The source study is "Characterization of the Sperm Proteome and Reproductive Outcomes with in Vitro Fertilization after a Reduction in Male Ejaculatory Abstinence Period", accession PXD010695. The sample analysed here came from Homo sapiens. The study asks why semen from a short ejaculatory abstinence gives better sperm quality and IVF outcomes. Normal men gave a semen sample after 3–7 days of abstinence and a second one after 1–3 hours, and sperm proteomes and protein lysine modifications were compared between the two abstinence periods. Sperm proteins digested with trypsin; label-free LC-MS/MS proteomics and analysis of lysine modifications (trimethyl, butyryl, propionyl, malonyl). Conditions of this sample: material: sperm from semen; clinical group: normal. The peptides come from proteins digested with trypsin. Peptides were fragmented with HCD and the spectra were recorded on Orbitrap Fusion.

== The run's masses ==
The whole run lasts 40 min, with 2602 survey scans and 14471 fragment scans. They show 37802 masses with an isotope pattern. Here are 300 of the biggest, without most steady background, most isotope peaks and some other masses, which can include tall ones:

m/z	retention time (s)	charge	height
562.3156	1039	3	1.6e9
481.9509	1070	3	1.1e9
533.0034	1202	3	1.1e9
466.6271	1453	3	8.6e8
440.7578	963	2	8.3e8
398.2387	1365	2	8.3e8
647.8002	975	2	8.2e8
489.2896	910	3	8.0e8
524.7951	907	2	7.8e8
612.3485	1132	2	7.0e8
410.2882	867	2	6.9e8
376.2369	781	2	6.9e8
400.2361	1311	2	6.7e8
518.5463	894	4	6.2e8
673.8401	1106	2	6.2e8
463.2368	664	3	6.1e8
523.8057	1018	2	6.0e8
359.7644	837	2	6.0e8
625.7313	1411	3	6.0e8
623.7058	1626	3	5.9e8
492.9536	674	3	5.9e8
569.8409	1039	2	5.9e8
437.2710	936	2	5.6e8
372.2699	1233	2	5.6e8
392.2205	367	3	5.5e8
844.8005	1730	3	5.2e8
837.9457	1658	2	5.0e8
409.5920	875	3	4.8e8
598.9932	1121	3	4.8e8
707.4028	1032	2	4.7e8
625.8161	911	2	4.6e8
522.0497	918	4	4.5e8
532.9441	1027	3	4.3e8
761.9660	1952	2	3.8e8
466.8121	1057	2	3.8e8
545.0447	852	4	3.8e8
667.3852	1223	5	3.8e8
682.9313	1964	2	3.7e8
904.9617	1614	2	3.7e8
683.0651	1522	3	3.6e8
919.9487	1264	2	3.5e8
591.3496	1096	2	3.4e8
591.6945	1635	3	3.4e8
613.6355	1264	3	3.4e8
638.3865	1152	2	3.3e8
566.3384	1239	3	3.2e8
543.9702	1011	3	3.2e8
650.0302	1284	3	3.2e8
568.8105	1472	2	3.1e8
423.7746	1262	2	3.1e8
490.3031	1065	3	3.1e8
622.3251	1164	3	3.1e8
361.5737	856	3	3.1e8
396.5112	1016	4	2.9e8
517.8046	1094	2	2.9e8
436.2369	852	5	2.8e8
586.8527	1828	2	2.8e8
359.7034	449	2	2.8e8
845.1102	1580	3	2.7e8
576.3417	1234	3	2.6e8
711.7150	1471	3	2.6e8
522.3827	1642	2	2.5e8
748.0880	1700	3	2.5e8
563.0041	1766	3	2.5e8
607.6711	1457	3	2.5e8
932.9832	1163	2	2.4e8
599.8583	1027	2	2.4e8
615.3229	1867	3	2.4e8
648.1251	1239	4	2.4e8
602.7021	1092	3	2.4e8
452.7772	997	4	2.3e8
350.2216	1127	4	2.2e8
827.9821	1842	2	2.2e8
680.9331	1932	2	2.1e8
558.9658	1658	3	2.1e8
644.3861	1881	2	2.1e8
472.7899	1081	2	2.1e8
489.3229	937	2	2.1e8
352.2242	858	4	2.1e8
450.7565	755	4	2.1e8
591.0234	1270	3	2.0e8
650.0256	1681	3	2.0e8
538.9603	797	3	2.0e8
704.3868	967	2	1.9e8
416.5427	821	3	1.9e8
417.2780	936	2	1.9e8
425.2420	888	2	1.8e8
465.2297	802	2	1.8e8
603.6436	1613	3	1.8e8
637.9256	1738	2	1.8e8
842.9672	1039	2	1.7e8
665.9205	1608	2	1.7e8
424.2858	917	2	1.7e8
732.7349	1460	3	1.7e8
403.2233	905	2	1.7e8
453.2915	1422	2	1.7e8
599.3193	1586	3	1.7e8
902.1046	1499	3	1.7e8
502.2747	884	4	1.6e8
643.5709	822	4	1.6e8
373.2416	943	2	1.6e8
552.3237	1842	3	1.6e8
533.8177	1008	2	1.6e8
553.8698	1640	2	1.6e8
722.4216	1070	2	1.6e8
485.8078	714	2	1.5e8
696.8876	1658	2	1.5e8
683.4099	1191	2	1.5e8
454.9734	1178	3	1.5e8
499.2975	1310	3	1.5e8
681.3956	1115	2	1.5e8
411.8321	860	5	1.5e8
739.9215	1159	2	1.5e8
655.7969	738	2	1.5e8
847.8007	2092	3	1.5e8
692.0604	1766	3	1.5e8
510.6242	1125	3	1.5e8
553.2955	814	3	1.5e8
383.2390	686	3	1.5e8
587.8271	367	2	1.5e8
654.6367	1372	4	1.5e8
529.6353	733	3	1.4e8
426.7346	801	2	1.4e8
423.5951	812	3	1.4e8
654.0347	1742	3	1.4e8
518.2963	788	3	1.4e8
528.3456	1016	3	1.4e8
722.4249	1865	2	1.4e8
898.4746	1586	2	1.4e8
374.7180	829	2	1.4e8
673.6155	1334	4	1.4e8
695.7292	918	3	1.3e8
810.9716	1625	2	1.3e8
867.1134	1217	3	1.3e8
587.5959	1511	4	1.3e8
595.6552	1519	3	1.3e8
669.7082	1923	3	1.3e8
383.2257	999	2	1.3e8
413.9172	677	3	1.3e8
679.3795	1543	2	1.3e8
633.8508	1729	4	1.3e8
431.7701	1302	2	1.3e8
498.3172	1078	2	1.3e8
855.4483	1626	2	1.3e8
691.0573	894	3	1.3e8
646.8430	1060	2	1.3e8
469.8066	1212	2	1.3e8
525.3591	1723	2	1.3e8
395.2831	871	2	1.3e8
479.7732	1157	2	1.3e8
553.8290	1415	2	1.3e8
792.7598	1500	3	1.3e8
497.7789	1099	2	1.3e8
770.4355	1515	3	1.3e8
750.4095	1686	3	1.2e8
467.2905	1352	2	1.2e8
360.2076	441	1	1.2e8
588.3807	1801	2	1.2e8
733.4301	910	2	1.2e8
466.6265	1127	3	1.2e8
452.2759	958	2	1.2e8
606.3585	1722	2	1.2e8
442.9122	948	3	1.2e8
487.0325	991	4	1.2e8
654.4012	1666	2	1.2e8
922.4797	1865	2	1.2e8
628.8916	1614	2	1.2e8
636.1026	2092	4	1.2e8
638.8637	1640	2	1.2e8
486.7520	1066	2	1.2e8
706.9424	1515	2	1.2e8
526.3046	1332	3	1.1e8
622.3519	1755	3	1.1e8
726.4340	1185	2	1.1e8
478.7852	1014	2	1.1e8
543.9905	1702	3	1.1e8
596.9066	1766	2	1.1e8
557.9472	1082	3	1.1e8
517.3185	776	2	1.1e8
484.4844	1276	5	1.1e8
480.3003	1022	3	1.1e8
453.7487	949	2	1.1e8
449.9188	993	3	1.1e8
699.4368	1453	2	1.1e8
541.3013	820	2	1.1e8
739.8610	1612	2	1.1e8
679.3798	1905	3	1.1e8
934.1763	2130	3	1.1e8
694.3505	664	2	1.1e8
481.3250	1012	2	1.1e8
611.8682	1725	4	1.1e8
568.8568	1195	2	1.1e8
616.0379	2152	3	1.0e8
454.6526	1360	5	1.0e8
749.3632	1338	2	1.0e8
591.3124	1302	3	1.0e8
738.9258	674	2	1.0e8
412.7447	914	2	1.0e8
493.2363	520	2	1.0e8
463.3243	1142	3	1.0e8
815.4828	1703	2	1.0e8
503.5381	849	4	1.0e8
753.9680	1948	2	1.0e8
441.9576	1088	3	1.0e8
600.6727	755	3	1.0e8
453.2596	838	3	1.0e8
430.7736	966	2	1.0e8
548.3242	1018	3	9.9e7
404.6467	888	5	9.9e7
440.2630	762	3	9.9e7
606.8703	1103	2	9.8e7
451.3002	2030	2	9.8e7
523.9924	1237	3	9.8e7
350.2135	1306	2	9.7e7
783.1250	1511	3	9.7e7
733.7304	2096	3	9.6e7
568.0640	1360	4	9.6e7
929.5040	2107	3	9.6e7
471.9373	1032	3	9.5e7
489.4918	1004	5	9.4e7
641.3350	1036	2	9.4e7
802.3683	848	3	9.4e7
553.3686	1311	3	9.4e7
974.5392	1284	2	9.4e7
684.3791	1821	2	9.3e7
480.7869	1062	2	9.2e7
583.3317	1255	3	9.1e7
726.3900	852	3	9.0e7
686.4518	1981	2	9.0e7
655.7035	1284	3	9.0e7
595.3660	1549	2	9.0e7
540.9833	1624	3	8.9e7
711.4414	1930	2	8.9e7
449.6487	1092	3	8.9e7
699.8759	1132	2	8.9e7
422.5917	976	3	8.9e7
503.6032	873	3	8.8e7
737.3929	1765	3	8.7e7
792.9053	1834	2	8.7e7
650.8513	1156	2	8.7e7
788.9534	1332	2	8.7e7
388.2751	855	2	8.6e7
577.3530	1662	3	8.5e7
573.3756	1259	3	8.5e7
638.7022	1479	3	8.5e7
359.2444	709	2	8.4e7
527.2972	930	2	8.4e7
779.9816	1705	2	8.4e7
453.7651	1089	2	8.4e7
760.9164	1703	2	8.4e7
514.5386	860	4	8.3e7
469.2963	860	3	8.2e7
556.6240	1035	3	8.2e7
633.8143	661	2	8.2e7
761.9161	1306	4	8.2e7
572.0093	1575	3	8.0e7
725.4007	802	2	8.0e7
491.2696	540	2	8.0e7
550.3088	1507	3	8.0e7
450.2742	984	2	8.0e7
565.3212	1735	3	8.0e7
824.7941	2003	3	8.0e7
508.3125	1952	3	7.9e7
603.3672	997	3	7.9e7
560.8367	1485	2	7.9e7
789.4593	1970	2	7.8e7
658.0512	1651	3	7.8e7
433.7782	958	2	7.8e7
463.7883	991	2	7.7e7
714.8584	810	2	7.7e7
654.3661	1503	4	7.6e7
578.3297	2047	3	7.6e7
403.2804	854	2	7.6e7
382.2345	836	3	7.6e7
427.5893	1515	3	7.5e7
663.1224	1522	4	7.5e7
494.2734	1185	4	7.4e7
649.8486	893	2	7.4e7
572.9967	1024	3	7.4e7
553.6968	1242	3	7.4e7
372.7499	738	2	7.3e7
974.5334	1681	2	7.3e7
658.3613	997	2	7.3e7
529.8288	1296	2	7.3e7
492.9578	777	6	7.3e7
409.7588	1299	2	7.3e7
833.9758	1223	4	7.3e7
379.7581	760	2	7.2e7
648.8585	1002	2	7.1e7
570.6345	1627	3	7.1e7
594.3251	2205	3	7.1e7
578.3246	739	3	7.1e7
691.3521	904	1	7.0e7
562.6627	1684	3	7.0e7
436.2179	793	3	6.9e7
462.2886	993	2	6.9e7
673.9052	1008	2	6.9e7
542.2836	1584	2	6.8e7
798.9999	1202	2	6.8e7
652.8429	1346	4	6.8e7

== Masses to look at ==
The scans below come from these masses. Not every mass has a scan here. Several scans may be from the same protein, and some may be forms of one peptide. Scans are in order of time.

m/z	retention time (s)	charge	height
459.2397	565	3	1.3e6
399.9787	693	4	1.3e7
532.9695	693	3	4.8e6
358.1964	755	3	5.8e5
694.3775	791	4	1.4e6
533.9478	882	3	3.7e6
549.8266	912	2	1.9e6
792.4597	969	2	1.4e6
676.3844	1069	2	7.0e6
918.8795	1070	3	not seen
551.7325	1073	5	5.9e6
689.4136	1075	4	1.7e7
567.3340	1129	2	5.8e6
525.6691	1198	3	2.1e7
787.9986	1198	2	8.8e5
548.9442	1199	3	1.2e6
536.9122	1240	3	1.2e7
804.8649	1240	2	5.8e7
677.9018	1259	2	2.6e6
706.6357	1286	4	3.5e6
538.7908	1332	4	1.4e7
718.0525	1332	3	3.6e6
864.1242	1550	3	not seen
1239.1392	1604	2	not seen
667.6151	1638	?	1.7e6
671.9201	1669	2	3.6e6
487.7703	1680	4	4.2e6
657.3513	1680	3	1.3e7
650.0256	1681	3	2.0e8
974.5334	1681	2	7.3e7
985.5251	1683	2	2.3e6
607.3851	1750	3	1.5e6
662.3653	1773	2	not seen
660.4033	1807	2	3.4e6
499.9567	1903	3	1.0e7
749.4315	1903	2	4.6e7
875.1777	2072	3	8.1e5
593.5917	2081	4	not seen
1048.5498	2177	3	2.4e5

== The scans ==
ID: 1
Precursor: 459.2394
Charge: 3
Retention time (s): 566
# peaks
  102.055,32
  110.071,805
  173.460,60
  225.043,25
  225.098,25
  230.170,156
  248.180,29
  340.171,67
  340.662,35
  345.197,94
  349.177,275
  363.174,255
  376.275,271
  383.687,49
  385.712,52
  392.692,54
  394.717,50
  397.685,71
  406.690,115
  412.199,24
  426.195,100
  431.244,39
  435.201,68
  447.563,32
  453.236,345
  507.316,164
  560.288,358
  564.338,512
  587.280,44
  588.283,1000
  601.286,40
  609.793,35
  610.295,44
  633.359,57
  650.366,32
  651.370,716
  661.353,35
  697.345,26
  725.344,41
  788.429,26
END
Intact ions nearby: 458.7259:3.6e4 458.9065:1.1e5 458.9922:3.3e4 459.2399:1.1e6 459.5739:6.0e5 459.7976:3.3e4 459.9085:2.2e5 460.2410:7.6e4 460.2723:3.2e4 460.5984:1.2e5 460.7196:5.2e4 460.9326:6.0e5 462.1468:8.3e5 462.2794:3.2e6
Peptide call: (tmt)-DNEHSGMK(tmt) 99%
Protein: Sperm-associated microtubule inner protein 4 (SPMIP4, Q8N865)
Peaks accounted for:
imm. E 102.06
imm. H 110.07
internal HS 225.10
intact tag 230.17
b1 345.20
b4(2+) 363.17
y1 376.28
y5-H2O(2+) 385.71
y5(2+) 394.72
b5-H2O(2+) 397.69
b5(2+) 406.69
b6-H2O(2+) 426.20
a2 431.24
b6(2+) 435.20
precursor-H2O(3+) 453.24
y2 507.32
a3 560.29
y3 564.34
b3 588.28
y4-H2O 633.36
y4 651.37
a4 697.35
b4 725.34
y5 788.43

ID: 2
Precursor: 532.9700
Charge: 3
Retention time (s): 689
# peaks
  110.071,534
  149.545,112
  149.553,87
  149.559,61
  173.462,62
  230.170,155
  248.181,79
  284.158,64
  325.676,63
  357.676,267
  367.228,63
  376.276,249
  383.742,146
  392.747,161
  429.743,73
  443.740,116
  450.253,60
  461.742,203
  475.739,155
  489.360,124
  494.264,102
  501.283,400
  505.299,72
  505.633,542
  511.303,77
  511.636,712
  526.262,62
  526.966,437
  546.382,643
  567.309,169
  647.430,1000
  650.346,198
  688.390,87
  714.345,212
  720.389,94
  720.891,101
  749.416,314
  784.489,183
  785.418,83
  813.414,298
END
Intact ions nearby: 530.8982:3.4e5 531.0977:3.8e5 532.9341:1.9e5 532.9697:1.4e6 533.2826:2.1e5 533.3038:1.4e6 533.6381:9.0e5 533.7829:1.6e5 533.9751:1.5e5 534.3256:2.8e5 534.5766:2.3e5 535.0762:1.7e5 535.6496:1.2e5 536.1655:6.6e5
Peptide call: (tmt)-HAEM(ox)VHTGLK(tmt) 99%
Protein: Adenylyl cyclase-associated protein 1 (CAP1, Q01518)
Peaks accounted for:
imm. H 110.07
intact tag 230.17
b3(2+) 284.16
b4(2+) 357.68
b1 367.23
y1 376.28
y5-H2O(2+) 383.74
y5(2+) 392.75
b6(2+) 475.74
y2 489.36
precursor-CH4SO(3+) 511.64
b7(2+) 526.26
precursor-H2O(3+) 526.97
y3 546.38
b3 567.31
y4 647.43
b4-CH4SO 650.35
b4 714.35
b5-CH4SO 749.42
y5 784.49
a5 785.42
b5 813.41

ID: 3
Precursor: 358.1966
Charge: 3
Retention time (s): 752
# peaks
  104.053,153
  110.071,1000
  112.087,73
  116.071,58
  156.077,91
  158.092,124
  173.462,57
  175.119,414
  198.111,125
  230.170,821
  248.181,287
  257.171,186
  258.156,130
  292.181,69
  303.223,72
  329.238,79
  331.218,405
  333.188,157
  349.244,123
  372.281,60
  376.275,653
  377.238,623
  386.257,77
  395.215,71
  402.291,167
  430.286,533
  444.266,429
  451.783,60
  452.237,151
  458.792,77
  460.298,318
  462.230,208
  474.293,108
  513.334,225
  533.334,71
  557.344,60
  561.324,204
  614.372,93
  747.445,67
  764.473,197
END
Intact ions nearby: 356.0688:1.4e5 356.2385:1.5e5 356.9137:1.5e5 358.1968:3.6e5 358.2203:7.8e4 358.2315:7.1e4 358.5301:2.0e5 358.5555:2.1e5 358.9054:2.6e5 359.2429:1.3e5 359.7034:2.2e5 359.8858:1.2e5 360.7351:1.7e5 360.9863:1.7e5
Peptide call: (tmt)-FPHESAR 99%
Protein: Superkiller complex protein 3 (SKIC3, Q6PGP7)
Peaks accounted for:
imm. H 110.07
imm. R-NH3 112.09
y1-NH3 158.09
y1 175.12
intact tag 230.17
y3 333.19
a1 349.24
b1 377.24
y4 462.23
b2 474.29

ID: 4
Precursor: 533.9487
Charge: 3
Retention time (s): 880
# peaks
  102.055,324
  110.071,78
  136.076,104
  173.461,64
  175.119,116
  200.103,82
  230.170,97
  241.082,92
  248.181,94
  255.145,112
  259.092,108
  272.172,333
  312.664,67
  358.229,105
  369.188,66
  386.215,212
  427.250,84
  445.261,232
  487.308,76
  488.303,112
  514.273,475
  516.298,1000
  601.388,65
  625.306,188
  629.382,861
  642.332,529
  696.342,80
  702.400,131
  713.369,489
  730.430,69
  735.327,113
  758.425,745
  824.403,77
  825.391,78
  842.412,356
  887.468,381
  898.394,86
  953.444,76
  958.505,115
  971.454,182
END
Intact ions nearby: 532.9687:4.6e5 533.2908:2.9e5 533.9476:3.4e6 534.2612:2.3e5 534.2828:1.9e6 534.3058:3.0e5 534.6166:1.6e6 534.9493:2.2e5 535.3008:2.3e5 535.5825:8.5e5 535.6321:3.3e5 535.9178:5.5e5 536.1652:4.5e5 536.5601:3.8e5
Peptide call: (tmt)-QSALEEAQQNPR 99%
Protein: SPARC-related modular calcium-binding protein 1 (SMOC1, Q9H4F8)
Peaks accounted for:
imm. E 102.06
y1 175.12
internal AQ 200.10
intact tag 230.17
internal EE-H2O 241.08
y2-NH3 255.15
internal EE 259.09
y2 272.17
b1 358.23
y3-NH3 369.19
y3 386.22
b2-H2O 427.25
b2 445.26
a3 488.30
y4 514.27
b3 516.30
a4 601.39
y5-NH3 625.31
b4 629.38
y5 642.33
y6-NH3 696.34
y6 713.37
a5 730.43
b5 758.43
y7-H2O 824.40
y7-NH3 825.39
y7 842.41
b6 887.47
y8-H2O 953.44
b7 958.51
y8 971.45
Probable second peptide in the scan: (tmt)-GISSQYSNTEER (3+, m/z 533.93): b3 487.31, b5 702.40, y6 735.33, y7 898.39

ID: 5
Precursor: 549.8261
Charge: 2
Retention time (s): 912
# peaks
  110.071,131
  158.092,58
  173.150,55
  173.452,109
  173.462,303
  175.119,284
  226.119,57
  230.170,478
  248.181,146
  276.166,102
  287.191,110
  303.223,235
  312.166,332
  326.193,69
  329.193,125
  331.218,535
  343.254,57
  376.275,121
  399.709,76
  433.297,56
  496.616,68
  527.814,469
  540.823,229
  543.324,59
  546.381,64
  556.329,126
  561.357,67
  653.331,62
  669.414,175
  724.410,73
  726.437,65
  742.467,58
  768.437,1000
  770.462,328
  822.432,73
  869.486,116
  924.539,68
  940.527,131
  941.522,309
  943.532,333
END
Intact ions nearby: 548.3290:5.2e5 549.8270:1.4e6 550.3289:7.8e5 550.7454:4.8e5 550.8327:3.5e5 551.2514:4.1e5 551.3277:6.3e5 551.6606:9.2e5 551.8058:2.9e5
Peptide call: (tmt)-TPQLTPGR 98%
Protein: Spermatogenesis-associated protein 31C2 (SPATA31C2, B4DYI2) (or a close relative)
Peaks accounted for:
y1-NH3 158.09
y1 175.12
internal PQ 226.12
intact tag 230.17
a1 303.22
y3-NH3 312.17
y3 329.19
b1 331.22
precursor-H2O(2+) 540.82
y5 543.32
b3 556.33
b4 669.41
a5 742.47
y7 768.44
b5 770.46
b7 924.54

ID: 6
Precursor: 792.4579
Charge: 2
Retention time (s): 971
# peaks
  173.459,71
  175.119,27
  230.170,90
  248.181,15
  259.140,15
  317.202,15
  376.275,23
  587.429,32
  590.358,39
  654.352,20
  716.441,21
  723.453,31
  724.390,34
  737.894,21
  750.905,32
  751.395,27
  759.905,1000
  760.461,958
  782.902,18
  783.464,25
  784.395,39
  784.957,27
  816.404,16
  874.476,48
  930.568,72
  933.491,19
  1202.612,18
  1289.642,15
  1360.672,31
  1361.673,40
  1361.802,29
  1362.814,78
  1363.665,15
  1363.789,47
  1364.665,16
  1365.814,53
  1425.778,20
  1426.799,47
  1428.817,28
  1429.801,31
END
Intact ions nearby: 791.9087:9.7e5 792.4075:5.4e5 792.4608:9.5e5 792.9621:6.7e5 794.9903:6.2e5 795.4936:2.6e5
Peptide call: (tmt)-K(tmt)VEDM(ox)MK(tmt) 35% / (tmt)-K(tmt)VEDMM(ox)K(tmt) 25% / (tmt)-K(tmt)EVDM(ox)MK(tmt) 25%
Protein: Elongation factor 2 (EEF2, P13639), if the peptide is right
Peaks accounted for (best match):
intact tag 230.17
y1 376.28
b1 587.43
y3 654.35
precursor-CH4SO(2+) 760.46
precursor-H2O(2+) 783.46
b4 930.57
y6-CH4SO 933.49

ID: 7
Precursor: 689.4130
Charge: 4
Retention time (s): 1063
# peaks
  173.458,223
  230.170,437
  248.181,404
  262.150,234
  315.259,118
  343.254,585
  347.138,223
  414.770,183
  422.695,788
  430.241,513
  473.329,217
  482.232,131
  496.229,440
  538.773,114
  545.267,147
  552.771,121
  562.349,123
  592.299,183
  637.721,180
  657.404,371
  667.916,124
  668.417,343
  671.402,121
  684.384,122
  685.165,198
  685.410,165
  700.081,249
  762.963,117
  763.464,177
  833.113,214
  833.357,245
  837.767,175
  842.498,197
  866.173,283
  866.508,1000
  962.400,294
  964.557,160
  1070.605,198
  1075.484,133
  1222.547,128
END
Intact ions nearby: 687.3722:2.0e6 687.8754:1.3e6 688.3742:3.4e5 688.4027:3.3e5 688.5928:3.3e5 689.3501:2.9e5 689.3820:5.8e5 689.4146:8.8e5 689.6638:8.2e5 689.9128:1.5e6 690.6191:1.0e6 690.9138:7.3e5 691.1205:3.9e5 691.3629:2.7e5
Peptide call: (tmt)-SGPK(tmt)PFSAPK(tmt)PQTSPSPK(tmt) 90%
Protein: Adenylyl cyclase-associated protein 1 (CAP1, Q01518)
Peaks accounted for:
intact tag 230.17
b4(2+) 414.77
y2 473.33
b10(3+) 562.35
b14(3+) 700.08
y10(2+) 762.96
y10(2+) 13C 763.46
y8 1070.61

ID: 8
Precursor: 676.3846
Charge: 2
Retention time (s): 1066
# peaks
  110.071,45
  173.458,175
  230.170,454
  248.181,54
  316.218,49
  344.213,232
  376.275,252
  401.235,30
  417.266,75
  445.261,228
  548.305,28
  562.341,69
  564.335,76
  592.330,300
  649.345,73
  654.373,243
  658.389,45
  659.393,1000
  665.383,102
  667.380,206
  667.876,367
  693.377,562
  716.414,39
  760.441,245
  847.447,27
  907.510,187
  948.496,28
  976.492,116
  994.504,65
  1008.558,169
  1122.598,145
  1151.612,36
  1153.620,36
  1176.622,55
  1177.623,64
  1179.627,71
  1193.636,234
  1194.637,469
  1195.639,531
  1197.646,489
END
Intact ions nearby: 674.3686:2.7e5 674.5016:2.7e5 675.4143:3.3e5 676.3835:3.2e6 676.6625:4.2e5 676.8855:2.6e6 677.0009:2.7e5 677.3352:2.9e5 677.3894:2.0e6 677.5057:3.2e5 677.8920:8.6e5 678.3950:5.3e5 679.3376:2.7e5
Peptide call: (tmt)-NTFTPGEK(tmt) 99%
Protein: Arrestin domain-containing protein 5 (ARRDC5, A6NEK1)
Peaks accounted for:
intact tag 230.17
a1 316.22
b1 344.21
y1 376.28
a2 417.27
b2 445.26
y3 562.34
a3 564.34
b3 592.33
y4 659.39
a4 665.38
precursor-H2O(2+) 667.38
precursor-NH3(2+) 667.88
b4 693.38
y5 760.44
b6 847.45
y6 907.51
a7 948.50
b7 976.49
y7 1008.56

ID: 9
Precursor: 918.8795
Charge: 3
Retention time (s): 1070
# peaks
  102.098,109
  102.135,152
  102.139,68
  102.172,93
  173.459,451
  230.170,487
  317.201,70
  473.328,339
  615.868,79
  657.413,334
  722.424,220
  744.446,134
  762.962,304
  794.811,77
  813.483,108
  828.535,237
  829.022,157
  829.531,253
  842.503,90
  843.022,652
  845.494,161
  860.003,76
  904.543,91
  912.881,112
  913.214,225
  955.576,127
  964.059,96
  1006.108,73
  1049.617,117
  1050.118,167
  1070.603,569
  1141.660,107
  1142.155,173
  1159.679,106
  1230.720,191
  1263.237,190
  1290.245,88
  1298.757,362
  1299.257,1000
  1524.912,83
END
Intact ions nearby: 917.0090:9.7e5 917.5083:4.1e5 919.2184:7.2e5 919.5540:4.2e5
Same neutral mass as scan 7, at another charge and at about the same time. Shared peaks include scan 7's y2, y8 and y10(2+).
Peptide call: (tmt)-SGPK(tmt)PFSAPK(tmt)PQTSPSPK(tmt) 99%
Protein: Adenylyl cyclase-associated protein 1 (CAP1, Q01518)
Peaks accounted for:
intact tag 230.17
b1 317.20
y2 473.33
b8(2+) 615.87
y4 657.41
y5 744.45
y10(2+) 762.96
y17(3+) 813.48
b4 828.54
b10(2+) 843.02
y6 845.49
precursor-H2O(3+) 912.88
precursor-NH3(3+) 913.21
b12(2+) 955.58
y14(2+) 964.06
b13(2+) 1006.11
b14(2+) 1049.62
b14(2+) 13C 1050.12
y8 1070.60
b16(2+) 1141.66
b16(2+) 13C 1142.16
b7 1159.68
b8 1230.72
y10 1524.91

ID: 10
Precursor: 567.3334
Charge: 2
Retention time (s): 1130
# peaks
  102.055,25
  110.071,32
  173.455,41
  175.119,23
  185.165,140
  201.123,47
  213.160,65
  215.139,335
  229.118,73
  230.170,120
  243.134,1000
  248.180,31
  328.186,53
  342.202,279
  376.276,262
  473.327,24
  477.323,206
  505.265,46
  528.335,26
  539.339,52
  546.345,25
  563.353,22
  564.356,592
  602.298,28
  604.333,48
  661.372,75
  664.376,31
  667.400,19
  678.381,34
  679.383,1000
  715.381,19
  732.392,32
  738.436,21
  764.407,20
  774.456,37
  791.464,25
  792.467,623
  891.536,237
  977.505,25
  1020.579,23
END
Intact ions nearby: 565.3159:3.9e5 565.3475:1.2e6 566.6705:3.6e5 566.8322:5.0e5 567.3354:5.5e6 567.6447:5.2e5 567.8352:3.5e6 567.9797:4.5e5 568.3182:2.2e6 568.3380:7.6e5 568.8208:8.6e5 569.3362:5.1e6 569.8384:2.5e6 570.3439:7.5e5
Peptide call: LEVLDSTK(tmt) 99%
Protein: Cytochrome b-c1 complex subunit Rieske, mitochondrial (UQCRFS1, P47985) (or a close relative)
Peaks accounted for:
imm. E 102.06
internal VL-CO 185.17
internal EV-CO 201.12
internal VL 213.16
a2 215.14
internal EV 229.12
intact tag 230.17
b2 243.13
internal VLD 328.19
b3 342.20
y1 376.28
y2 477.32
y3-H2O 546.35
y3 564.36
y4-H2O 661.37
y4 679.38
y5-H2O 774.46
y5 792.47
y6 891.54
y7 1020.58

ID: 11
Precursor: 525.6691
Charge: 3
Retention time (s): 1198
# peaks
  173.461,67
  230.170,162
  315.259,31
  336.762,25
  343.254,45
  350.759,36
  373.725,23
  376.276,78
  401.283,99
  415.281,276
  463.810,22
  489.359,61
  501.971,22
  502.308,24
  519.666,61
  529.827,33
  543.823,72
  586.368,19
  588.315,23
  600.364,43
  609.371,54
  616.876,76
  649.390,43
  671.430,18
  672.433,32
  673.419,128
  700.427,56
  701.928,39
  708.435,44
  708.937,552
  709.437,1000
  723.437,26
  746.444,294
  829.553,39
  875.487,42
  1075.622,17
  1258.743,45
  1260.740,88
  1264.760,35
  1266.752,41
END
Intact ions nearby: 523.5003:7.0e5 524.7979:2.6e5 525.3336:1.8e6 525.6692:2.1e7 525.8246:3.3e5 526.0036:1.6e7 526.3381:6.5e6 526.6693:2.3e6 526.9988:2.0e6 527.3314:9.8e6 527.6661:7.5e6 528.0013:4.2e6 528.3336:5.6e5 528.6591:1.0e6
Peptide call: (tmt)-LK(tmt)EPC(cam)LK(tmt) 99%
Protein: Dynamin-2 (DNM2, P50570)
Peaks accounted for:
intact tag 230.17
a1 315.26
b1 343.25
b2(2+) 350.76
y4(2+) 373.73
y1 376.28
b3(2+) 415.28
b4(2+) 463.81
y2 489.36
precursor-H2O(3+) 519.67
b5(2+) 543.82
b6(2+) 600.36
y6(2+) 616.88
y3 649.39
y4 746.44
b3 829.55
y5 875.49

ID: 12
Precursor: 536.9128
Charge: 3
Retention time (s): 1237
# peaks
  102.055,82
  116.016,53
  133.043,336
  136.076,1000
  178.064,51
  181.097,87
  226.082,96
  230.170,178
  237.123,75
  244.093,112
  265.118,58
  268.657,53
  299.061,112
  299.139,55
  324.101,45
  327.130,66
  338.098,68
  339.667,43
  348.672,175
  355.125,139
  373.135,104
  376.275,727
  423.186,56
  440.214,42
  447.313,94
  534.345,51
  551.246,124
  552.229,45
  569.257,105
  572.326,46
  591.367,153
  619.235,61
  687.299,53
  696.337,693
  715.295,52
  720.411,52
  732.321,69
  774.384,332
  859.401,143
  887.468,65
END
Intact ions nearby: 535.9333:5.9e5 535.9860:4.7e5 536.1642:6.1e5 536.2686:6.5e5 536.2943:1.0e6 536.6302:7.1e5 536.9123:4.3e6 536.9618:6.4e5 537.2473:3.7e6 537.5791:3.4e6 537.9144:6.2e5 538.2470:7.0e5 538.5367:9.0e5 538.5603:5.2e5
Peptide call: ENELTYYC(cam)C(cam)K(tmt) 99%
Protein: CD59 glycoprotein (CD59, P13987)
Peaks accounted for:
a1 102.06
imm. C(cam) 133.04
imm. Y 136.08
b2-H2O 226.08
intact tag 230.17
internal TY-CO 237.12
b2 244.09
internal TY 265.12
y2(2+) 268.66
internal YC(cam) 324.10
y3(2+) 348.67
b3-H2O 355.13
b3 373.14
y1 376.28
b5-H2O 569.26
y3 696.34
b6-H2O 732.32
y4 859.40

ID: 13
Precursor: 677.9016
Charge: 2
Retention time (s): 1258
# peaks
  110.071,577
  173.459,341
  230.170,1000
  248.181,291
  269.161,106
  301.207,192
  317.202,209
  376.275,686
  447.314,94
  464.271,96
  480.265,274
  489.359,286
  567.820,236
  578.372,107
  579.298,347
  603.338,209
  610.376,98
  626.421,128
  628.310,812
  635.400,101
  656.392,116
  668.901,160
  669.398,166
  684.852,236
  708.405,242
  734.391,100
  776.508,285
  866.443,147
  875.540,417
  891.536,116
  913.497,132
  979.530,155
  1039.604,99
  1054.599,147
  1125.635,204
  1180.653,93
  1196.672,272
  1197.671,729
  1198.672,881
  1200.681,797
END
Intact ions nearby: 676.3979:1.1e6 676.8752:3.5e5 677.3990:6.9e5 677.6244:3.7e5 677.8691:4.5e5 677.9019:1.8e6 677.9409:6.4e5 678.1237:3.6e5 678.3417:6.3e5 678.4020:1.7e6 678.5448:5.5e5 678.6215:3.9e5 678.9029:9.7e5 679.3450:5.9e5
Peptide call: (tmt)-AYDSTVLK(tmt) 99%
Protein: Sperm-associated microtubule inner protein 4 (SPMIP4, Q8N865)
Peaks accounted for:
intact tag 230.17
b1 301.21
y1 376.28
b2 464.27
y2 489.36
b3 579.30
precursor-H2O(2+) 668.90
precursor-H2O(2+) 13C 669.40
y5 776.51
b6 866.44
y6 891.54
b7 979.53
y7 1054.60

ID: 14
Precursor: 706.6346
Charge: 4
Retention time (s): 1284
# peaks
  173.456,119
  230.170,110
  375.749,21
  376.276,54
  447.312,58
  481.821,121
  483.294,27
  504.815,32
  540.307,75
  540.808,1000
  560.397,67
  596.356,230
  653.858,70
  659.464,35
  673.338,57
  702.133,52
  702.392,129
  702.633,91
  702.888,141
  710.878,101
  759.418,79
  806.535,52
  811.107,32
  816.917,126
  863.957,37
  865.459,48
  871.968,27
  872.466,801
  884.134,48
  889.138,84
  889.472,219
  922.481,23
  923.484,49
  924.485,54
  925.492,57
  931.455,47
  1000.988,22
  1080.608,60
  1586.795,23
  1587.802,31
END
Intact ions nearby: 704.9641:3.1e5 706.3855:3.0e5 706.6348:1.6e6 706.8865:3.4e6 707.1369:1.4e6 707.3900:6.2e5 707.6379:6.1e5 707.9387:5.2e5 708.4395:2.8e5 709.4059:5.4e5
Peptide call: (tmt)-YK(tmt)QSDPENPDNDRFVLAK(tmt) 99%
Protein: Transketolase-like protein 1 (TKTL1, P51854)
Peaks accounted for:
intact tag 230.17
b2(2+) 375.75
y1 376.28
y2 447.31
y6(2+) 481.82
b4(2+) 483.29
b5(2+) 540.81
y3 560.40
y8(2+) 596.36
b7(2+) 653.86
y4 659.46
b13(3+) 673.34
precursor-H2O(4+) 702.13
y10(2+) 702.39
y10(2+) 13C 702.89
b8(2+) 710.88
y5 806.54
y17(3+) 811.11
b10(2+) 816.92
y13-NH3(2+) 863.96
y13(2+) 872.47
b12(2+) 931.46
b13-NH3(2+) 1000.99
b5 1080.61

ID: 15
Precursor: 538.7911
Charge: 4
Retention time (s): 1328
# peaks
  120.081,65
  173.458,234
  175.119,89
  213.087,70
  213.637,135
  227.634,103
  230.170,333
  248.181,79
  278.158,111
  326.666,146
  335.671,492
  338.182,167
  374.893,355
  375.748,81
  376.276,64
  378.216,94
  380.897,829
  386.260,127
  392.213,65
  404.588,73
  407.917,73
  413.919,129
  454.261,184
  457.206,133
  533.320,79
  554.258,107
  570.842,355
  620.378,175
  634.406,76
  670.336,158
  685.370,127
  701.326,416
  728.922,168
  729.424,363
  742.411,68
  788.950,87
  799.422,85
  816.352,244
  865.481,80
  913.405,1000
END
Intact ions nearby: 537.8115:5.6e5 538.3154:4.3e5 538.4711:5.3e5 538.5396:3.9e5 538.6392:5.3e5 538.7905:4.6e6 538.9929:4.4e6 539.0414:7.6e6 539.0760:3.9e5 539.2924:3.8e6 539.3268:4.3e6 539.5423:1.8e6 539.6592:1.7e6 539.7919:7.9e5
Peptide call: (tmt)-SHTDIK(tmt)VPDFSEYR 99%
Protein: Cytochrome b-c1 complex subunit Rieske, mitochondrial (UQCRFS1, P47985) (or a close relative)
Peaks accounted for:
imm. F 120.08
y1 175.12
internal PD 213.09
b2(2+) 227.63
intact tag 230.17
b3(2+) 278.16
b4-H2O(2+) 326.67
b4(2+) 335.67
y2 338.18
b6(3+) 380.90
b5(2+) 392.21
b7(3+) 413.92
b2 454.26
y7(2+) 457.21
y4 554.26
b6(2+) 570.84
b7(2+) 620.38
b4 670.34
y9(2+) 685.37
y5 701.33
y11(2+) 799.42
y6 816.35
y7 913.41

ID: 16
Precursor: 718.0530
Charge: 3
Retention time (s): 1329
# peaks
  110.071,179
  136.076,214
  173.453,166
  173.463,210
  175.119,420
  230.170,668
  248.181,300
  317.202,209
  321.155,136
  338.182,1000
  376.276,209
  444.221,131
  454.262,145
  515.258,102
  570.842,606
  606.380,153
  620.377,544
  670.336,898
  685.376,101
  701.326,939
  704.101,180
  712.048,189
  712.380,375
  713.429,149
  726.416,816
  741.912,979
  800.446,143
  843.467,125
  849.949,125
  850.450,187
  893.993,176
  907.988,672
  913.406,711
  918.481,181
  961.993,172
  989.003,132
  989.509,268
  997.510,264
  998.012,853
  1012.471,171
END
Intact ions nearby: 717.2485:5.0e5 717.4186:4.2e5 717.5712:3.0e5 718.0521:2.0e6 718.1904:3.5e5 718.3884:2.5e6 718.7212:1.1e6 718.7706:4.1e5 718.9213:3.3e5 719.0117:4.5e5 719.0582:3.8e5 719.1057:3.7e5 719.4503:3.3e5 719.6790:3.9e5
Same neutral mass as scan 15, at another charge and at about the same time. Recurring here: that scan's b4, b6(2+), b7(2+), y1, y2, y5, y7 and y9(2+).
Peptide call: (tmt)-SHTDIK(tmt)VPDFSEYR 99%
Protein: Cytochrome b-c1 complex subunit Rieske, mitochondrial (UQCRFS1, P47985) (or a close relative)
Peaks accounted for:
imm. H 110.07
imm. Y 136.08
y1 175.12
intact tag 230.17
b1 317.20
y2-NH3 321.16
y2 338.18
b2 454.26
b6(2+) 570.84
b7(2+) 620.38
b4 670.34
y9(2+) 685.38
y5 701.33
precursor-H2O(3+) 712.05
precursor-NH3(3+) 712.38
b9(2+) 726.42
y10(2+) 741.91
b11(2+) 843.47
y12(2+) 849.95
y12(2+) 13C 850.45
b12(2+) 907.99
y7 913.41
y13(2+) 918.48
y8 1012.47

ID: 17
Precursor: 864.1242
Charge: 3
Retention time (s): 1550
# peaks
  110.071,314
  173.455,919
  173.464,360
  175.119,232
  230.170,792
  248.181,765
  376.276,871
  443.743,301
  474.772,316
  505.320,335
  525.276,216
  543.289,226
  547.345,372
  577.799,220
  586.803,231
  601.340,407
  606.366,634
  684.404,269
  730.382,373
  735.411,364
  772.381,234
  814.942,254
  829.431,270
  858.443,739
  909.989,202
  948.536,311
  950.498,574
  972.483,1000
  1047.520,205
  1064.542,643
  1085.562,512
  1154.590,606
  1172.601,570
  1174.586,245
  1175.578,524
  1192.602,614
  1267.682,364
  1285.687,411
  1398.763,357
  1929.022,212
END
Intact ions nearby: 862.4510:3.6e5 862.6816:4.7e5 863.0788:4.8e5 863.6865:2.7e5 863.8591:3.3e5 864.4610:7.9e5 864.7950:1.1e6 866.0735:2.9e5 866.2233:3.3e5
Peptide call: (tmt)-ELEEQNLSLIQNSQETEK(tmt) 99%
Protein: Cilia- and flagella-associated protein 100 (CFAP100, Q494V2)
Peaks accounted for:
intact tag 230.17
y1 376.28
y2 505.32
b3 601.34
y3 606.37
b4 730.38
y4 735.41
b5 858.44
y6 950.50
b6 972.48
y7-NH3 1047.52
y7 1064.54
b7 1085.56
b8-H2O 1154.59
b8 1172.60
y8-H2O 1174.59
y8-NH3 1175.58
y8 1192.60
b9-H2O 1267.68
b9 1285.69
b10 1398.76

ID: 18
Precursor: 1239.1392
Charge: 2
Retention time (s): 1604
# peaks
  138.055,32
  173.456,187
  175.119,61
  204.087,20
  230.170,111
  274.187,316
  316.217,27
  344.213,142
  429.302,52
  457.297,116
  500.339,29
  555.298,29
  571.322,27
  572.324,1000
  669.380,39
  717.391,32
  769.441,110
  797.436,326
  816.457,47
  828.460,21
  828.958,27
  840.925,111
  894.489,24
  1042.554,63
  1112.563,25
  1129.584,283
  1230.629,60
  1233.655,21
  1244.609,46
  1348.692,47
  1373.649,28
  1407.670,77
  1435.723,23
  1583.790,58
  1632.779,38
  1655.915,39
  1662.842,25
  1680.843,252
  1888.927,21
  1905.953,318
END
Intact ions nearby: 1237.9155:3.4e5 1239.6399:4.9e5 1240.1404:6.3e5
Peptide call: (tmt)-NLDPQPPIEDSPEVNITDVR 99%
Protein: Transketolase-like protein 1 (TKTL1, P51854)
Peaks accounted for:
y1 175.12
intact tag 230.17
y2 274.19
a1 316.22
b1 344.21
a2 429.30
b2 457.30
b3-NH3 555.30
b3 572.32
b4 669.38
y6 717.39
a5 769.44
b5 797.44
y7 816.46
y15(2+) 840.93
b6 894.49
y9 1042.55
y10-NH3 1112.56
y10 1129.58
precursor-NH3(2+) 1230.63
y11 1244.61
b10 1348.69
y12 1373.65
b11 1435.72
y14 1583.79
y15-H2O 1662.84
y15 1680.84
y17-NH3 1888.93
y17 1905.95

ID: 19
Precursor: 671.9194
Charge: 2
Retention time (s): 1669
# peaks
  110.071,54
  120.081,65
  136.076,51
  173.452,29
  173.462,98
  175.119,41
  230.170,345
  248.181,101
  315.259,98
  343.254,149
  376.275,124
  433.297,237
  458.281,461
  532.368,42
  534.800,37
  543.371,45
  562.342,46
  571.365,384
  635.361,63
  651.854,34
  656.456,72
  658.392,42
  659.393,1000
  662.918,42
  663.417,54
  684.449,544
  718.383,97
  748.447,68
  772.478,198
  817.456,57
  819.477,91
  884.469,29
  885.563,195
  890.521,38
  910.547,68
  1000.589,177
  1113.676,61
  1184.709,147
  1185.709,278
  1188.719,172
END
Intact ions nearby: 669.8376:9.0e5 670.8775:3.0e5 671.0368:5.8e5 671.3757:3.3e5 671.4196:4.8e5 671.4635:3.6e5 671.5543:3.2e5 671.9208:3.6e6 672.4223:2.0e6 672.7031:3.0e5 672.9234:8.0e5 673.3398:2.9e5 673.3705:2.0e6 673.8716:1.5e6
Peptide call: (tmt)-IDLLPEGK(tmt) 99%
Protein: Selenocysteine-specific elongation factor (EEFSEC, P57772)
Peaks accounted for:
intact tag 230.17
a1 315.26
b1 343.25
y1 376.28
y2 433.30
b2 458.28
a3 543.37
y3 562.34
b3 571.37
a4 656.46
y4 659.39
precursor-H2O(2+) 662.92
precursor-H2O(2+) 13C 663.42
b4 684.45
y5 772.48
y6 885.56
b6 910.55
y7 1000.59

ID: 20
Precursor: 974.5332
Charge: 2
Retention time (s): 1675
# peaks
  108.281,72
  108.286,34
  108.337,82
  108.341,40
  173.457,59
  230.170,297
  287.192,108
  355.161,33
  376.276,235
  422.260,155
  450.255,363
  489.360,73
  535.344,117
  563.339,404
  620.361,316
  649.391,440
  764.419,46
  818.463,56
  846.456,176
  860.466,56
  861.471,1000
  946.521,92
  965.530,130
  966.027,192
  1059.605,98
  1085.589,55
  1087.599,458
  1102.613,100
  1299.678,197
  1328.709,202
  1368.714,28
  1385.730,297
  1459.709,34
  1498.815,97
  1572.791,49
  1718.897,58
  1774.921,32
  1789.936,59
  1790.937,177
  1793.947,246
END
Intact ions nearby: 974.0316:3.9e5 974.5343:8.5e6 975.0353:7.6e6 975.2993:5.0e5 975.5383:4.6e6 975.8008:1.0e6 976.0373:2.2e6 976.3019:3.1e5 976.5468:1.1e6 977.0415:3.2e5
Peptide call: (tmt)-GYLGPEQLPDC(cam)LK(tmt) 99%
Protein: Malate dehydrogenase, mitochondrial (MDH2, P40926)
Peaks accounted for:
intact tag 230.17
b1 287.19
internal PEQ 355.16
y1 376.28
a2 422.26
b2 450.26
y2 489.36
a3 535.34
b3 563.34
b4 620.36
y3 649.39
y4 764.42
a6 818.46
b6 846.46
y5 861.47
precursor-H2O(2+) 965.53
precursor-NH3(2+) 966.03
a8 1059.61
y7-NH3 1085.59
b8 1087.60
y7 1102.61
b10 1299.68
y9 1328.71
y10-NH3 1368.71
y10 1385.73
b11 1459.71
y11 1498.82
b12 1572.79

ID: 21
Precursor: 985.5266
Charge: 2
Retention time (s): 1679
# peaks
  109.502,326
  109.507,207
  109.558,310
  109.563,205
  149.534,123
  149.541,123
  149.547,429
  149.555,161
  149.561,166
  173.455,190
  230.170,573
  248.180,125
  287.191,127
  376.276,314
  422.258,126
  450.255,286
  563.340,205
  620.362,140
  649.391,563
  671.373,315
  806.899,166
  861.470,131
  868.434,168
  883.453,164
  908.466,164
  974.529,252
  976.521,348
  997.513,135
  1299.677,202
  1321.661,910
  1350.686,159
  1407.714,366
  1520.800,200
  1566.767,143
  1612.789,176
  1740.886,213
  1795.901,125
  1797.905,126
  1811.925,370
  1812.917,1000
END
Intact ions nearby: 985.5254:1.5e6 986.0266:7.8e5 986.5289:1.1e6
Compared with scan 20, this peptide measures about 21.99 Da heavier. The peaks in common include that scan's b1, b2, b3, b4, y1 and y3. Shifted by that mass: scan 20's b10 to 1321.66, y5 to 883.45, y9 to 1350.69, y10 to 1407.71, y11 to 1520.80.
Peptide call: (tmt)-GYLGPEQLPDC(cam)LK(tmt) and a sodium ion in place of a proton (+21.982 Da), position not fixed by the fragments 90%
Protein: Malate dehydrogenase, mitochondrial (MDH2, P40926)
Peaks accounted for:
intact tag 230.17
b1 287.19
y1 376.28
a2 422.26
b2 450.26
b3 563.34
b4 620.36
y3 649.39
y5 883.45
precursor-H2O(2+) 976.52
b10 1321.66
y9 1350.69
y10 1407.71
y11 1520.80

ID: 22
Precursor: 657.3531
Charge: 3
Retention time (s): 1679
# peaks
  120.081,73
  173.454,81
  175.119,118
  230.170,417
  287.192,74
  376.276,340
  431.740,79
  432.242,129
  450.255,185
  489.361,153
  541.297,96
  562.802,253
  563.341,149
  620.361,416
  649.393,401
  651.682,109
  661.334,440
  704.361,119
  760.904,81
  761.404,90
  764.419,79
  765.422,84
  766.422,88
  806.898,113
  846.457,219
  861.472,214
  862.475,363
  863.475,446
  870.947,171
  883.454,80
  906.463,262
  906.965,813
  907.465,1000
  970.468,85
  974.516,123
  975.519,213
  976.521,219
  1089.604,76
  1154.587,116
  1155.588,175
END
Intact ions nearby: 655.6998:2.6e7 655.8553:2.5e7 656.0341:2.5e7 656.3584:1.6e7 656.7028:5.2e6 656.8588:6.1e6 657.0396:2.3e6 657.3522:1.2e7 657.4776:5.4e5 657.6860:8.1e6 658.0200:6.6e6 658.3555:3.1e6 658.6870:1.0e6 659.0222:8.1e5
The same neutral mass as scan 21, at another charge and at about the same time. Shared peaks include scan 21's b1, b2, b3, b4, y1, y3 and y5.
Peptide call: (tmt)-GYLGPEQLPDC(cam)LK(tmt) plus a sodium ion in place of a proton (+21.982 Da), site not determined 90%
Protein: Malate dehydrogenase, mitochondrial (MDH2, P40926)
Peaks accounted for:
intact tag 230.17
b1 287.19
y1 376.28
b2-H2O 432.24
b2 450.26
y2 489.36
y7(2+) 562.80
b3 563.34
b4 620.36
y3 649.39
precursor-NH3(3+) 651.68
y10(2+) 704.36
y11(2+) 760.90
y11(2+) 13C 761.40
b6 846.46
y5 883.45
b7 974.52

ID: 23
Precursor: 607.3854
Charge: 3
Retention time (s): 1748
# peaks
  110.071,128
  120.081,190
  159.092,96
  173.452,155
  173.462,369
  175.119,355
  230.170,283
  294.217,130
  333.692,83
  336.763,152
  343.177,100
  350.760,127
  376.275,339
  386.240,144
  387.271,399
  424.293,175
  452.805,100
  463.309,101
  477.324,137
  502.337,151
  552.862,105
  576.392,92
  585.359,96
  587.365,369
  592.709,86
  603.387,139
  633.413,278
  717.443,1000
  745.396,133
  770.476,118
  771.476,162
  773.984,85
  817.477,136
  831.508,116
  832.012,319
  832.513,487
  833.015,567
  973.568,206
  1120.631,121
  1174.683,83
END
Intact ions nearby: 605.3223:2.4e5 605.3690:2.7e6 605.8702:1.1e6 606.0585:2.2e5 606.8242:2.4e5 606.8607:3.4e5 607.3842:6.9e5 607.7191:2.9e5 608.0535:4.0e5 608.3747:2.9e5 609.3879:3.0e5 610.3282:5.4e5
Peptide call: (tmt)-K(tmt)IFGVTTLDIVR 99%
Protein: Malate dehydrogenase, mitochondrial (MDH2, P40926)
Peaks accounted for:
imm. F 120.08
y1 175.12
intact tag 230.17
b1(2+) 294.22
b2(2+) 350.76
y3 387.27
b3(2+) 424.29
b4(2+) 452.81
b5(2+) 502.34
b6(2+) 552.86
b7(2+) 603.39
b9(2+) 717.44
b10(2+) 773.98
y7 817.48
y9 973.57
y10 1120.63

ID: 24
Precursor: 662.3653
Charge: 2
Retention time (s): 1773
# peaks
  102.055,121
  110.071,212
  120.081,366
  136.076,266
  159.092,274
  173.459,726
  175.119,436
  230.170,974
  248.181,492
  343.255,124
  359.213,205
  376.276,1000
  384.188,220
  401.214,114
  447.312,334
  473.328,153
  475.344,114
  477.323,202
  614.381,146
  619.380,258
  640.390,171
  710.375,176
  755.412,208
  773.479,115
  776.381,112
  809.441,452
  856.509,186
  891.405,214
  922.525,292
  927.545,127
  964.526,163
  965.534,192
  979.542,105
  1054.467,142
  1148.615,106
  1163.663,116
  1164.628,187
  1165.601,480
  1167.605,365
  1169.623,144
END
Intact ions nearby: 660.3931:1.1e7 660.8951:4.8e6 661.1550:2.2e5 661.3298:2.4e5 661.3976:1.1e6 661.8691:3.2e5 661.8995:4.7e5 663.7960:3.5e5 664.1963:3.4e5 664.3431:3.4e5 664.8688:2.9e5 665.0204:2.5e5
Peptide call: no peptide assigned

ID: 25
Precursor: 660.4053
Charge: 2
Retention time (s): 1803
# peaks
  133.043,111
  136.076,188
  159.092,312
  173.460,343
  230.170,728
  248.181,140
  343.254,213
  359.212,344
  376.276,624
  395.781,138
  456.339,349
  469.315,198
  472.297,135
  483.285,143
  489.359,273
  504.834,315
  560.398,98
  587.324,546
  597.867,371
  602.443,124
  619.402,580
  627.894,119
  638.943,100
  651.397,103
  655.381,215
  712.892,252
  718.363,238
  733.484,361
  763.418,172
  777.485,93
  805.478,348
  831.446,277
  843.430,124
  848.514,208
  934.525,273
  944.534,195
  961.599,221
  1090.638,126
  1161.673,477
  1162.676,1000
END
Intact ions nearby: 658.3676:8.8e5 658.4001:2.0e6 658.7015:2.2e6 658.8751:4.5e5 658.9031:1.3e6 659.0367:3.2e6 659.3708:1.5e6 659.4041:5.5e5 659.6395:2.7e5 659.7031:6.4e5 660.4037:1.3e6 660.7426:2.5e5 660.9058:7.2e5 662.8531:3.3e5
Peptide call: (tmt)-EIDMLLK(tmt) 99%
Protein: Programmed cell death protein 4 (PDCD4, Q53EL6)
Peaks accounted for:
intact tag 230.17
b1 359.21
y1 376.28
b2 472.30
y2 489.36
b3 587.32
y3 602.44
precursor-H2O(2+) 651.40
b4 718.36
y4 733.48
b5 831.45
y5 848.51
b6 944.53
y6 961.60

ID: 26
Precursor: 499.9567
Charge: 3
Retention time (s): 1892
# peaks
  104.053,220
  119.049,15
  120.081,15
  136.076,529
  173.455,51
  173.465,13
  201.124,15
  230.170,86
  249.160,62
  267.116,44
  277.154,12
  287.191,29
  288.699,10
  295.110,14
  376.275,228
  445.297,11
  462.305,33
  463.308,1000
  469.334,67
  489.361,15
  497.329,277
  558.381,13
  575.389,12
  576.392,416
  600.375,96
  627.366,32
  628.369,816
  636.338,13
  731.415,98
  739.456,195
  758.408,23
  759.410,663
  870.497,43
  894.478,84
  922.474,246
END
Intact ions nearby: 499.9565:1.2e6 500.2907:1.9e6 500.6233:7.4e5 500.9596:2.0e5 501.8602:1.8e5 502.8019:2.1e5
Peptide call: (tmt)-GPLMMYISK(tmt) 99%
Protein: Elongation factor 2 (EEF2, P13639)
Peaks accounted for:
imm. M 104.05
imm. Y 136.08
internal IS 201.12
intact tag 230.17
internal YI-CO 249.16
internal MY-CO 267.12
internal YI 277.15
b1 287.19
y3(2+) 288.70
internal MY 295.11
y1 376.28
y2-H2O 445.30
y2 463.31
a3 469.33
b3 497.33
y3-H2O 558.38
y3 576.39
a4 600.38
b4 628.37
a5 731.42
y4 739.46
b5 759.41
y5 870.50
a6 894.48
b6 922.47

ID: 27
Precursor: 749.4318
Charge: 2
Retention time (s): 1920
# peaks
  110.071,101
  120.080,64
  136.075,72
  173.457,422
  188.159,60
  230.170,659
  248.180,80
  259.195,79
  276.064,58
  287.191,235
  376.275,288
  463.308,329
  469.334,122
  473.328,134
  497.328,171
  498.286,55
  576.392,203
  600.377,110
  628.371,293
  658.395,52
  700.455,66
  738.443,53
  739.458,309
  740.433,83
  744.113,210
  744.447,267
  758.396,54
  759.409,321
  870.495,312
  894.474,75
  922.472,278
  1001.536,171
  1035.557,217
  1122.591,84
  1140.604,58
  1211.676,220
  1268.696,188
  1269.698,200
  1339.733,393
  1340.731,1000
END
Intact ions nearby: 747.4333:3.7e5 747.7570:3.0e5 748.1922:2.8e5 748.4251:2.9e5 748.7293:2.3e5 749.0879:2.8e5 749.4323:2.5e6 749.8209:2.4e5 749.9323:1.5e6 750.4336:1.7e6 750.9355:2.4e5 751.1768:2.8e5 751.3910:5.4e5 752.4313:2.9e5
Same neutral mass as scan 26, at another charge and at about the same time. Shared peaks include that scan's b4, b5, b6, y1, y2, y3, y4 and y5.
Peptide call: (tmt)-GPLMMYISK(tmt) 99%
Protein: Elongation factor 2 (EEF2, P13639)
Peaks accounted for:
imm. Y 136.08
intact tag 230.17
a1 259.20
b1 287.19
y1 376.28
y2 463.31
a3 469.33
b3 497.33
y3 576.39
a4 600.38
b4 628.37
y4 739.46
precursor-H2O(2+) 740.43
b5 759.41
y5 870.50
a6 894.47
b6 922.47
y6 1001.54
b7 1035.56
b8 1122.59
y8 1211.68

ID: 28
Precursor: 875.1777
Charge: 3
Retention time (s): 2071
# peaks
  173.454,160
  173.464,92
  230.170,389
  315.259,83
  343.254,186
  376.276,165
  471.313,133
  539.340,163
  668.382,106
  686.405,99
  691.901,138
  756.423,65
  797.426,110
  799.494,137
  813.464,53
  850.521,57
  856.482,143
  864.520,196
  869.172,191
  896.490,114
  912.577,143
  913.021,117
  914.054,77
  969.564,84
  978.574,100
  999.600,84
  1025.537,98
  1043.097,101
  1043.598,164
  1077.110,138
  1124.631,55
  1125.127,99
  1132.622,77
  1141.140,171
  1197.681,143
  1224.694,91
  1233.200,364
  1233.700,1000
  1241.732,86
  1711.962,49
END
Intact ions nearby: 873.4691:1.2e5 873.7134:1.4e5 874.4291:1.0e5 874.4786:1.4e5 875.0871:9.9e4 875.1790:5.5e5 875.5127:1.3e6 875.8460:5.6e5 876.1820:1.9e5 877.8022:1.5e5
Peptide call: (tmt)-LQSQLLSLEK(tmt)EVEEYK(tmt) 70% / (tmt)-LQSQLLSIEK(tmt)EVEEYK(tmt) 30%
The sequence fits with Ile and with Leu.
Protein: Dynamin-2 (DNM2, P50570) (or a close relative)
Peaks accounted for (best match):
intact tag 230.17
a1 315.26
b1 343.25
y1 376.28
b2 471.31
y2 539.34
y3 668.38
b4 686.41
y7(2+) 691.90
y8(2+) 756.42
y4 797.43
b5 799.49
y10(2+) 856.48
b11(2+) 864.52
precursor-H2O(3+) 869.17
y5 896.49
b6 912.58
y11(2+) 913.02
b12(2+) 914.05
y12(2+) 969.56
b13(2+) 978.57
b7 999.60
y6 1025.54
b14(2+) 1043.10
b14(2+) 13C 1043.60
y14(2+) 1077.11
b15(2+) 1124.63
b15(2+) 13C 1125.13
y15-NH3(2+) 1132.62
y15(2+) 1141.14
b9-NH3 1224.69
b9 1241.73
y10 1711.96

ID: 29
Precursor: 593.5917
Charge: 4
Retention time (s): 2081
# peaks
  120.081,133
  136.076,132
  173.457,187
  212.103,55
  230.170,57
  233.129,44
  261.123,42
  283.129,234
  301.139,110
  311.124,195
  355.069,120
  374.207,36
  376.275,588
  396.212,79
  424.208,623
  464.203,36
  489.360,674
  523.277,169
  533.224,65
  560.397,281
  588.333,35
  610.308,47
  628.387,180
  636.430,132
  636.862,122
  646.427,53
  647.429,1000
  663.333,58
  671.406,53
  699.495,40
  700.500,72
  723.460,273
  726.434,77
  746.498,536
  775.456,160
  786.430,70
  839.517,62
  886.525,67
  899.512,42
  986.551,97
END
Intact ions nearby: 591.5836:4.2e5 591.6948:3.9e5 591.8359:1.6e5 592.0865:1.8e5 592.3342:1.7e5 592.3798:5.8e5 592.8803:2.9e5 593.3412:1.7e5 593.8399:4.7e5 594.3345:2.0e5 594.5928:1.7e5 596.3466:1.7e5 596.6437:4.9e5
Peptide call: (tmt)-LGLDFPNLPYLIDGTHK(tmt) 99%
Protein: Glutathione S-transferase Mu 2 (GSTM2, P28161)
Peaks accounted for:
imm. F 120.08
imm. Y 136.08
intact tag 230.17
internal LPY 374.21
y1 376.28
y8(2+) 588.33
b4 628.39
y9(2+) 636.86
y4 671.41
b5 775.46
y5 786.43
y6 899.51
b7 986.55

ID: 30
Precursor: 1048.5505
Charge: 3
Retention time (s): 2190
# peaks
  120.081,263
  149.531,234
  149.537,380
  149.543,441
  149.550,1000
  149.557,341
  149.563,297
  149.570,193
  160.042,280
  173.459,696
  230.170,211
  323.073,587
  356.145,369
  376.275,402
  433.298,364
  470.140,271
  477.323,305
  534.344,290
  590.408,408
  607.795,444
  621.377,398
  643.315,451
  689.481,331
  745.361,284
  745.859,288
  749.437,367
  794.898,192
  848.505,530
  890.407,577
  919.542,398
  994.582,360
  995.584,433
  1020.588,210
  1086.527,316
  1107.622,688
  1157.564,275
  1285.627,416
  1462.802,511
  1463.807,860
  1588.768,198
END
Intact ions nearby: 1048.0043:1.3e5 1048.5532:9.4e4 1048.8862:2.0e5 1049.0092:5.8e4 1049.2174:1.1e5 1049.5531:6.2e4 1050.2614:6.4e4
Peptide call: (tmt)-ENENSSPVAGAFGVFSTISTAVQSTGK(tmt) 99%
Protein: Protein FAM114A2 (FAM114A2, Q9NRY5)
Peaks accounted for:
imm. F 120.08
intact tag 230.17
y1 376.28
y2 433.30
y3 534.34
y4 621.38
y5 749.44
y6 848.51
b6 890.41
y7 919.54
y8 1020.59
b8 1086.53
y9 1107.62
b9 1157.56
b11 1285.63
b14 1588.77

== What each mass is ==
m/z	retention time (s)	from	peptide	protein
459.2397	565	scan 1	(tmt)-DNEHSGMK(tmt)	SPMIP4
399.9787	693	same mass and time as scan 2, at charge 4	(tmt)-HAEM(ox)VHTGLK(tmt)	CAP1
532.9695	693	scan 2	(tmt)-HAEM(ox)VHTGLK(tmt)	CAP1
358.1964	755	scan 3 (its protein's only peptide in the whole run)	(tmt)-FPHESAR	SKIC3 (rests on one peptide)
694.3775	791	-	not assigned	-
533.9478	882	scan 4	(tmt)-QSALEEAQQNPR	SMOC1
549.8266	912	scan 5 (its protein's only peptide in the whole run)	(tmt)-TPQLTPGR	SPATA31C2 (or a close relative) (rests on one peptide)
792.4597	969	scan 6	(tmt)-K(tmt)VEDM(ox)MK(tmt) (only a guess)	EEF2, if the peptide is right
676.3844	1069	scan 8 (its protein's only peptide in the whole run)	(tmt)-NTFTPGEK(tmt)	ARRDC5 (rests on one peptide)
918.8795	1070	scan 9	(tmt)-SGPK(tmt)PFSAPK(tmt)PQTSPSPK(tmt)	CAP1
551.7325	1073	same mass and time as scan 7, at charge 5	(tmt)-SGPK(tmt)PFSAPK(tmt)PQTSPSPK(tmt)	CAP1
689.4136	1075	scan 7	(tmt)-SGPK(tmt)PFSAPK(tmt)PQTSPSPK(tmt)	CAP1
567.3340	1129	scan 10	LEVLDSTK(tmt)	UQCRFS1 (or a close relative)
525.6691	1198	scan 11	(tmt)-LK(tmt)EPC(cam)LK(tmt)	DNM2
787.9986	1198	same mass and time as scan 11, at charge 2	(tmt)-LK(tmt)EPC(cam)LK(tmt)	DNM2
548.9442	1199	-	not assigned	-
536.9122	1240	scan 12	ENELTYYC(cam)C(cam)K(tmt)	CD59
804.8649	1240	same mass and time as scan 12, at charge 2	ENELTYYC(cam)C(cam)K(tmt)	CD59
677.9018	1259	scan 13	(tmt)-AYDSTVLK(tmt)	SPMIP4
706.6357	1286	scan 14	(tmt)-YK(tmt)QSDPENPDNDRFVLAK(tmt)	TKTL1
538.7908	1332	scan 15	(tmt)-SHTDIK(tmt)VPDFSEYR	UQCRFS1 (or a close relative)
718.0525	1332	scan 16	(tmt)-SHTDIK(tmt)VPDFSEYR	UQCRFS1 (or a close relative)
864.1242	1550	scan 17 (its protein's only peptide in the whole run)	(tmt)-ELEEQNLSLIQNSQETEK(tmt)	CFAP100 (rests on one peptide)
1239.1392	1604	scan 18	(tmt)-NLDPQPPIEDSPEVNITDVR	TKTL1
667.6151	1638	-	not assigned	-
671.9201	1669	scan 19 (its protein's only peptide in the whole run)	(tmt)-IDLLPEGK(tmt)	EEFSEC (rests on one peptide)
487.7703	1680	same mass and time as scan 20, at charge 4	(tmt)-GYLGPEQLPDC(cam)LK(tmt)	MDH2
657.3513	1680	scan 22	(tmt)-GYLGPEQLPDC(cam)LK(tmt) with a sodium ion in place of a proton (+21.982 Da); the site is not settled	MDH2
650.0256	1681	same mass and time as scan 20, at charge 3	(tmt)-GYLGPEQLPDC(cam)LK(tmt)	MDH2
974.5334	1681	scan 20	(tmt)-GYLGPEQLPDC(cam)LK(tmt)	MDH2
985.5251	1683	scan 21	(tmt)-GYLGPEQLPDC(cam)LK(tmt) with a sodium ion in place of a proton (+21.982 Da); the site is not settled	MDH2
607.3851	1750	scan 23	(tmt)-K(tmt)IFGVTTLDIVR	MDH2
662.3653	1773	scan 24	not assigned	-
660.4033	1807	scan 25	(tmt)-EIDMLLK(tmt)	PDCD4
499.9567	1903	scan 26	(tmt)-GPLMMYISK(tmt)	EEF2
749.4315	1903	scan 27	(tmt)-GPLMMYISK(tmt)	EEF2
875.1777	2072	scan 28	(tmt)-LQSQLLSLEK(tmt)EVEEYK(tmt) (I or L uncertain)	DNM2 (or a close relative)
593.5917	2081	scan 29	(tmt)-LGLDFPNLPYLIDGTHK(tmt)	GSTM2
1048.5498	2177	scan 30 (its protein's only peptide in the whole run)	(tmt)-ENENSSPVAGAFGVFSTISTAVQSTGK(tmt)	FAM114A2 (rests on one peptide)

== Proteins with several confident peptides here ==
- Scans 1 and 13: 2 peptides of Sperm-associated microtubule inner protein 4 (SPMIP4, Q8N865). These scans cover residues 189-196 and 570-577 of its 590 residues.
- Scans 2, 7 and 9: 2 peptides of Adenylyl cyclase-associated protein 1 (CAP1, Q01518). These scans cover residues 72-81 and 295-312 of its 475 residues.
- Scans 10, 15 and 16: 2 peptides of Cytochrome b-c1 complex subunit Rieske, mitochondrial (UQCRFS1, P47985). These scans cover residues 79-92 and 94-101 of its 274 residues. Each could also come from a close relative.
- Scans 11 and 28: 2 peptides of Dynamin-2 (DNM2, P50570). These scans cover residues 300-315 and 420-426 of its 870 residues. 1 of the peptides could also come from a close relative.
- Scans 14 and 18: 2 peptides of Transketolase-like protein 1 (TKTL1, P51854). These scans cover residues 67-84 and 257-276 of its 596 residues.
- Scans 20, 21, 22 and 23: 2 peptides of Malate dehydrogenase, mitochondrial (MDH2, P40926). These scans cover residues 79-91 and 165-176 of its 338 residues.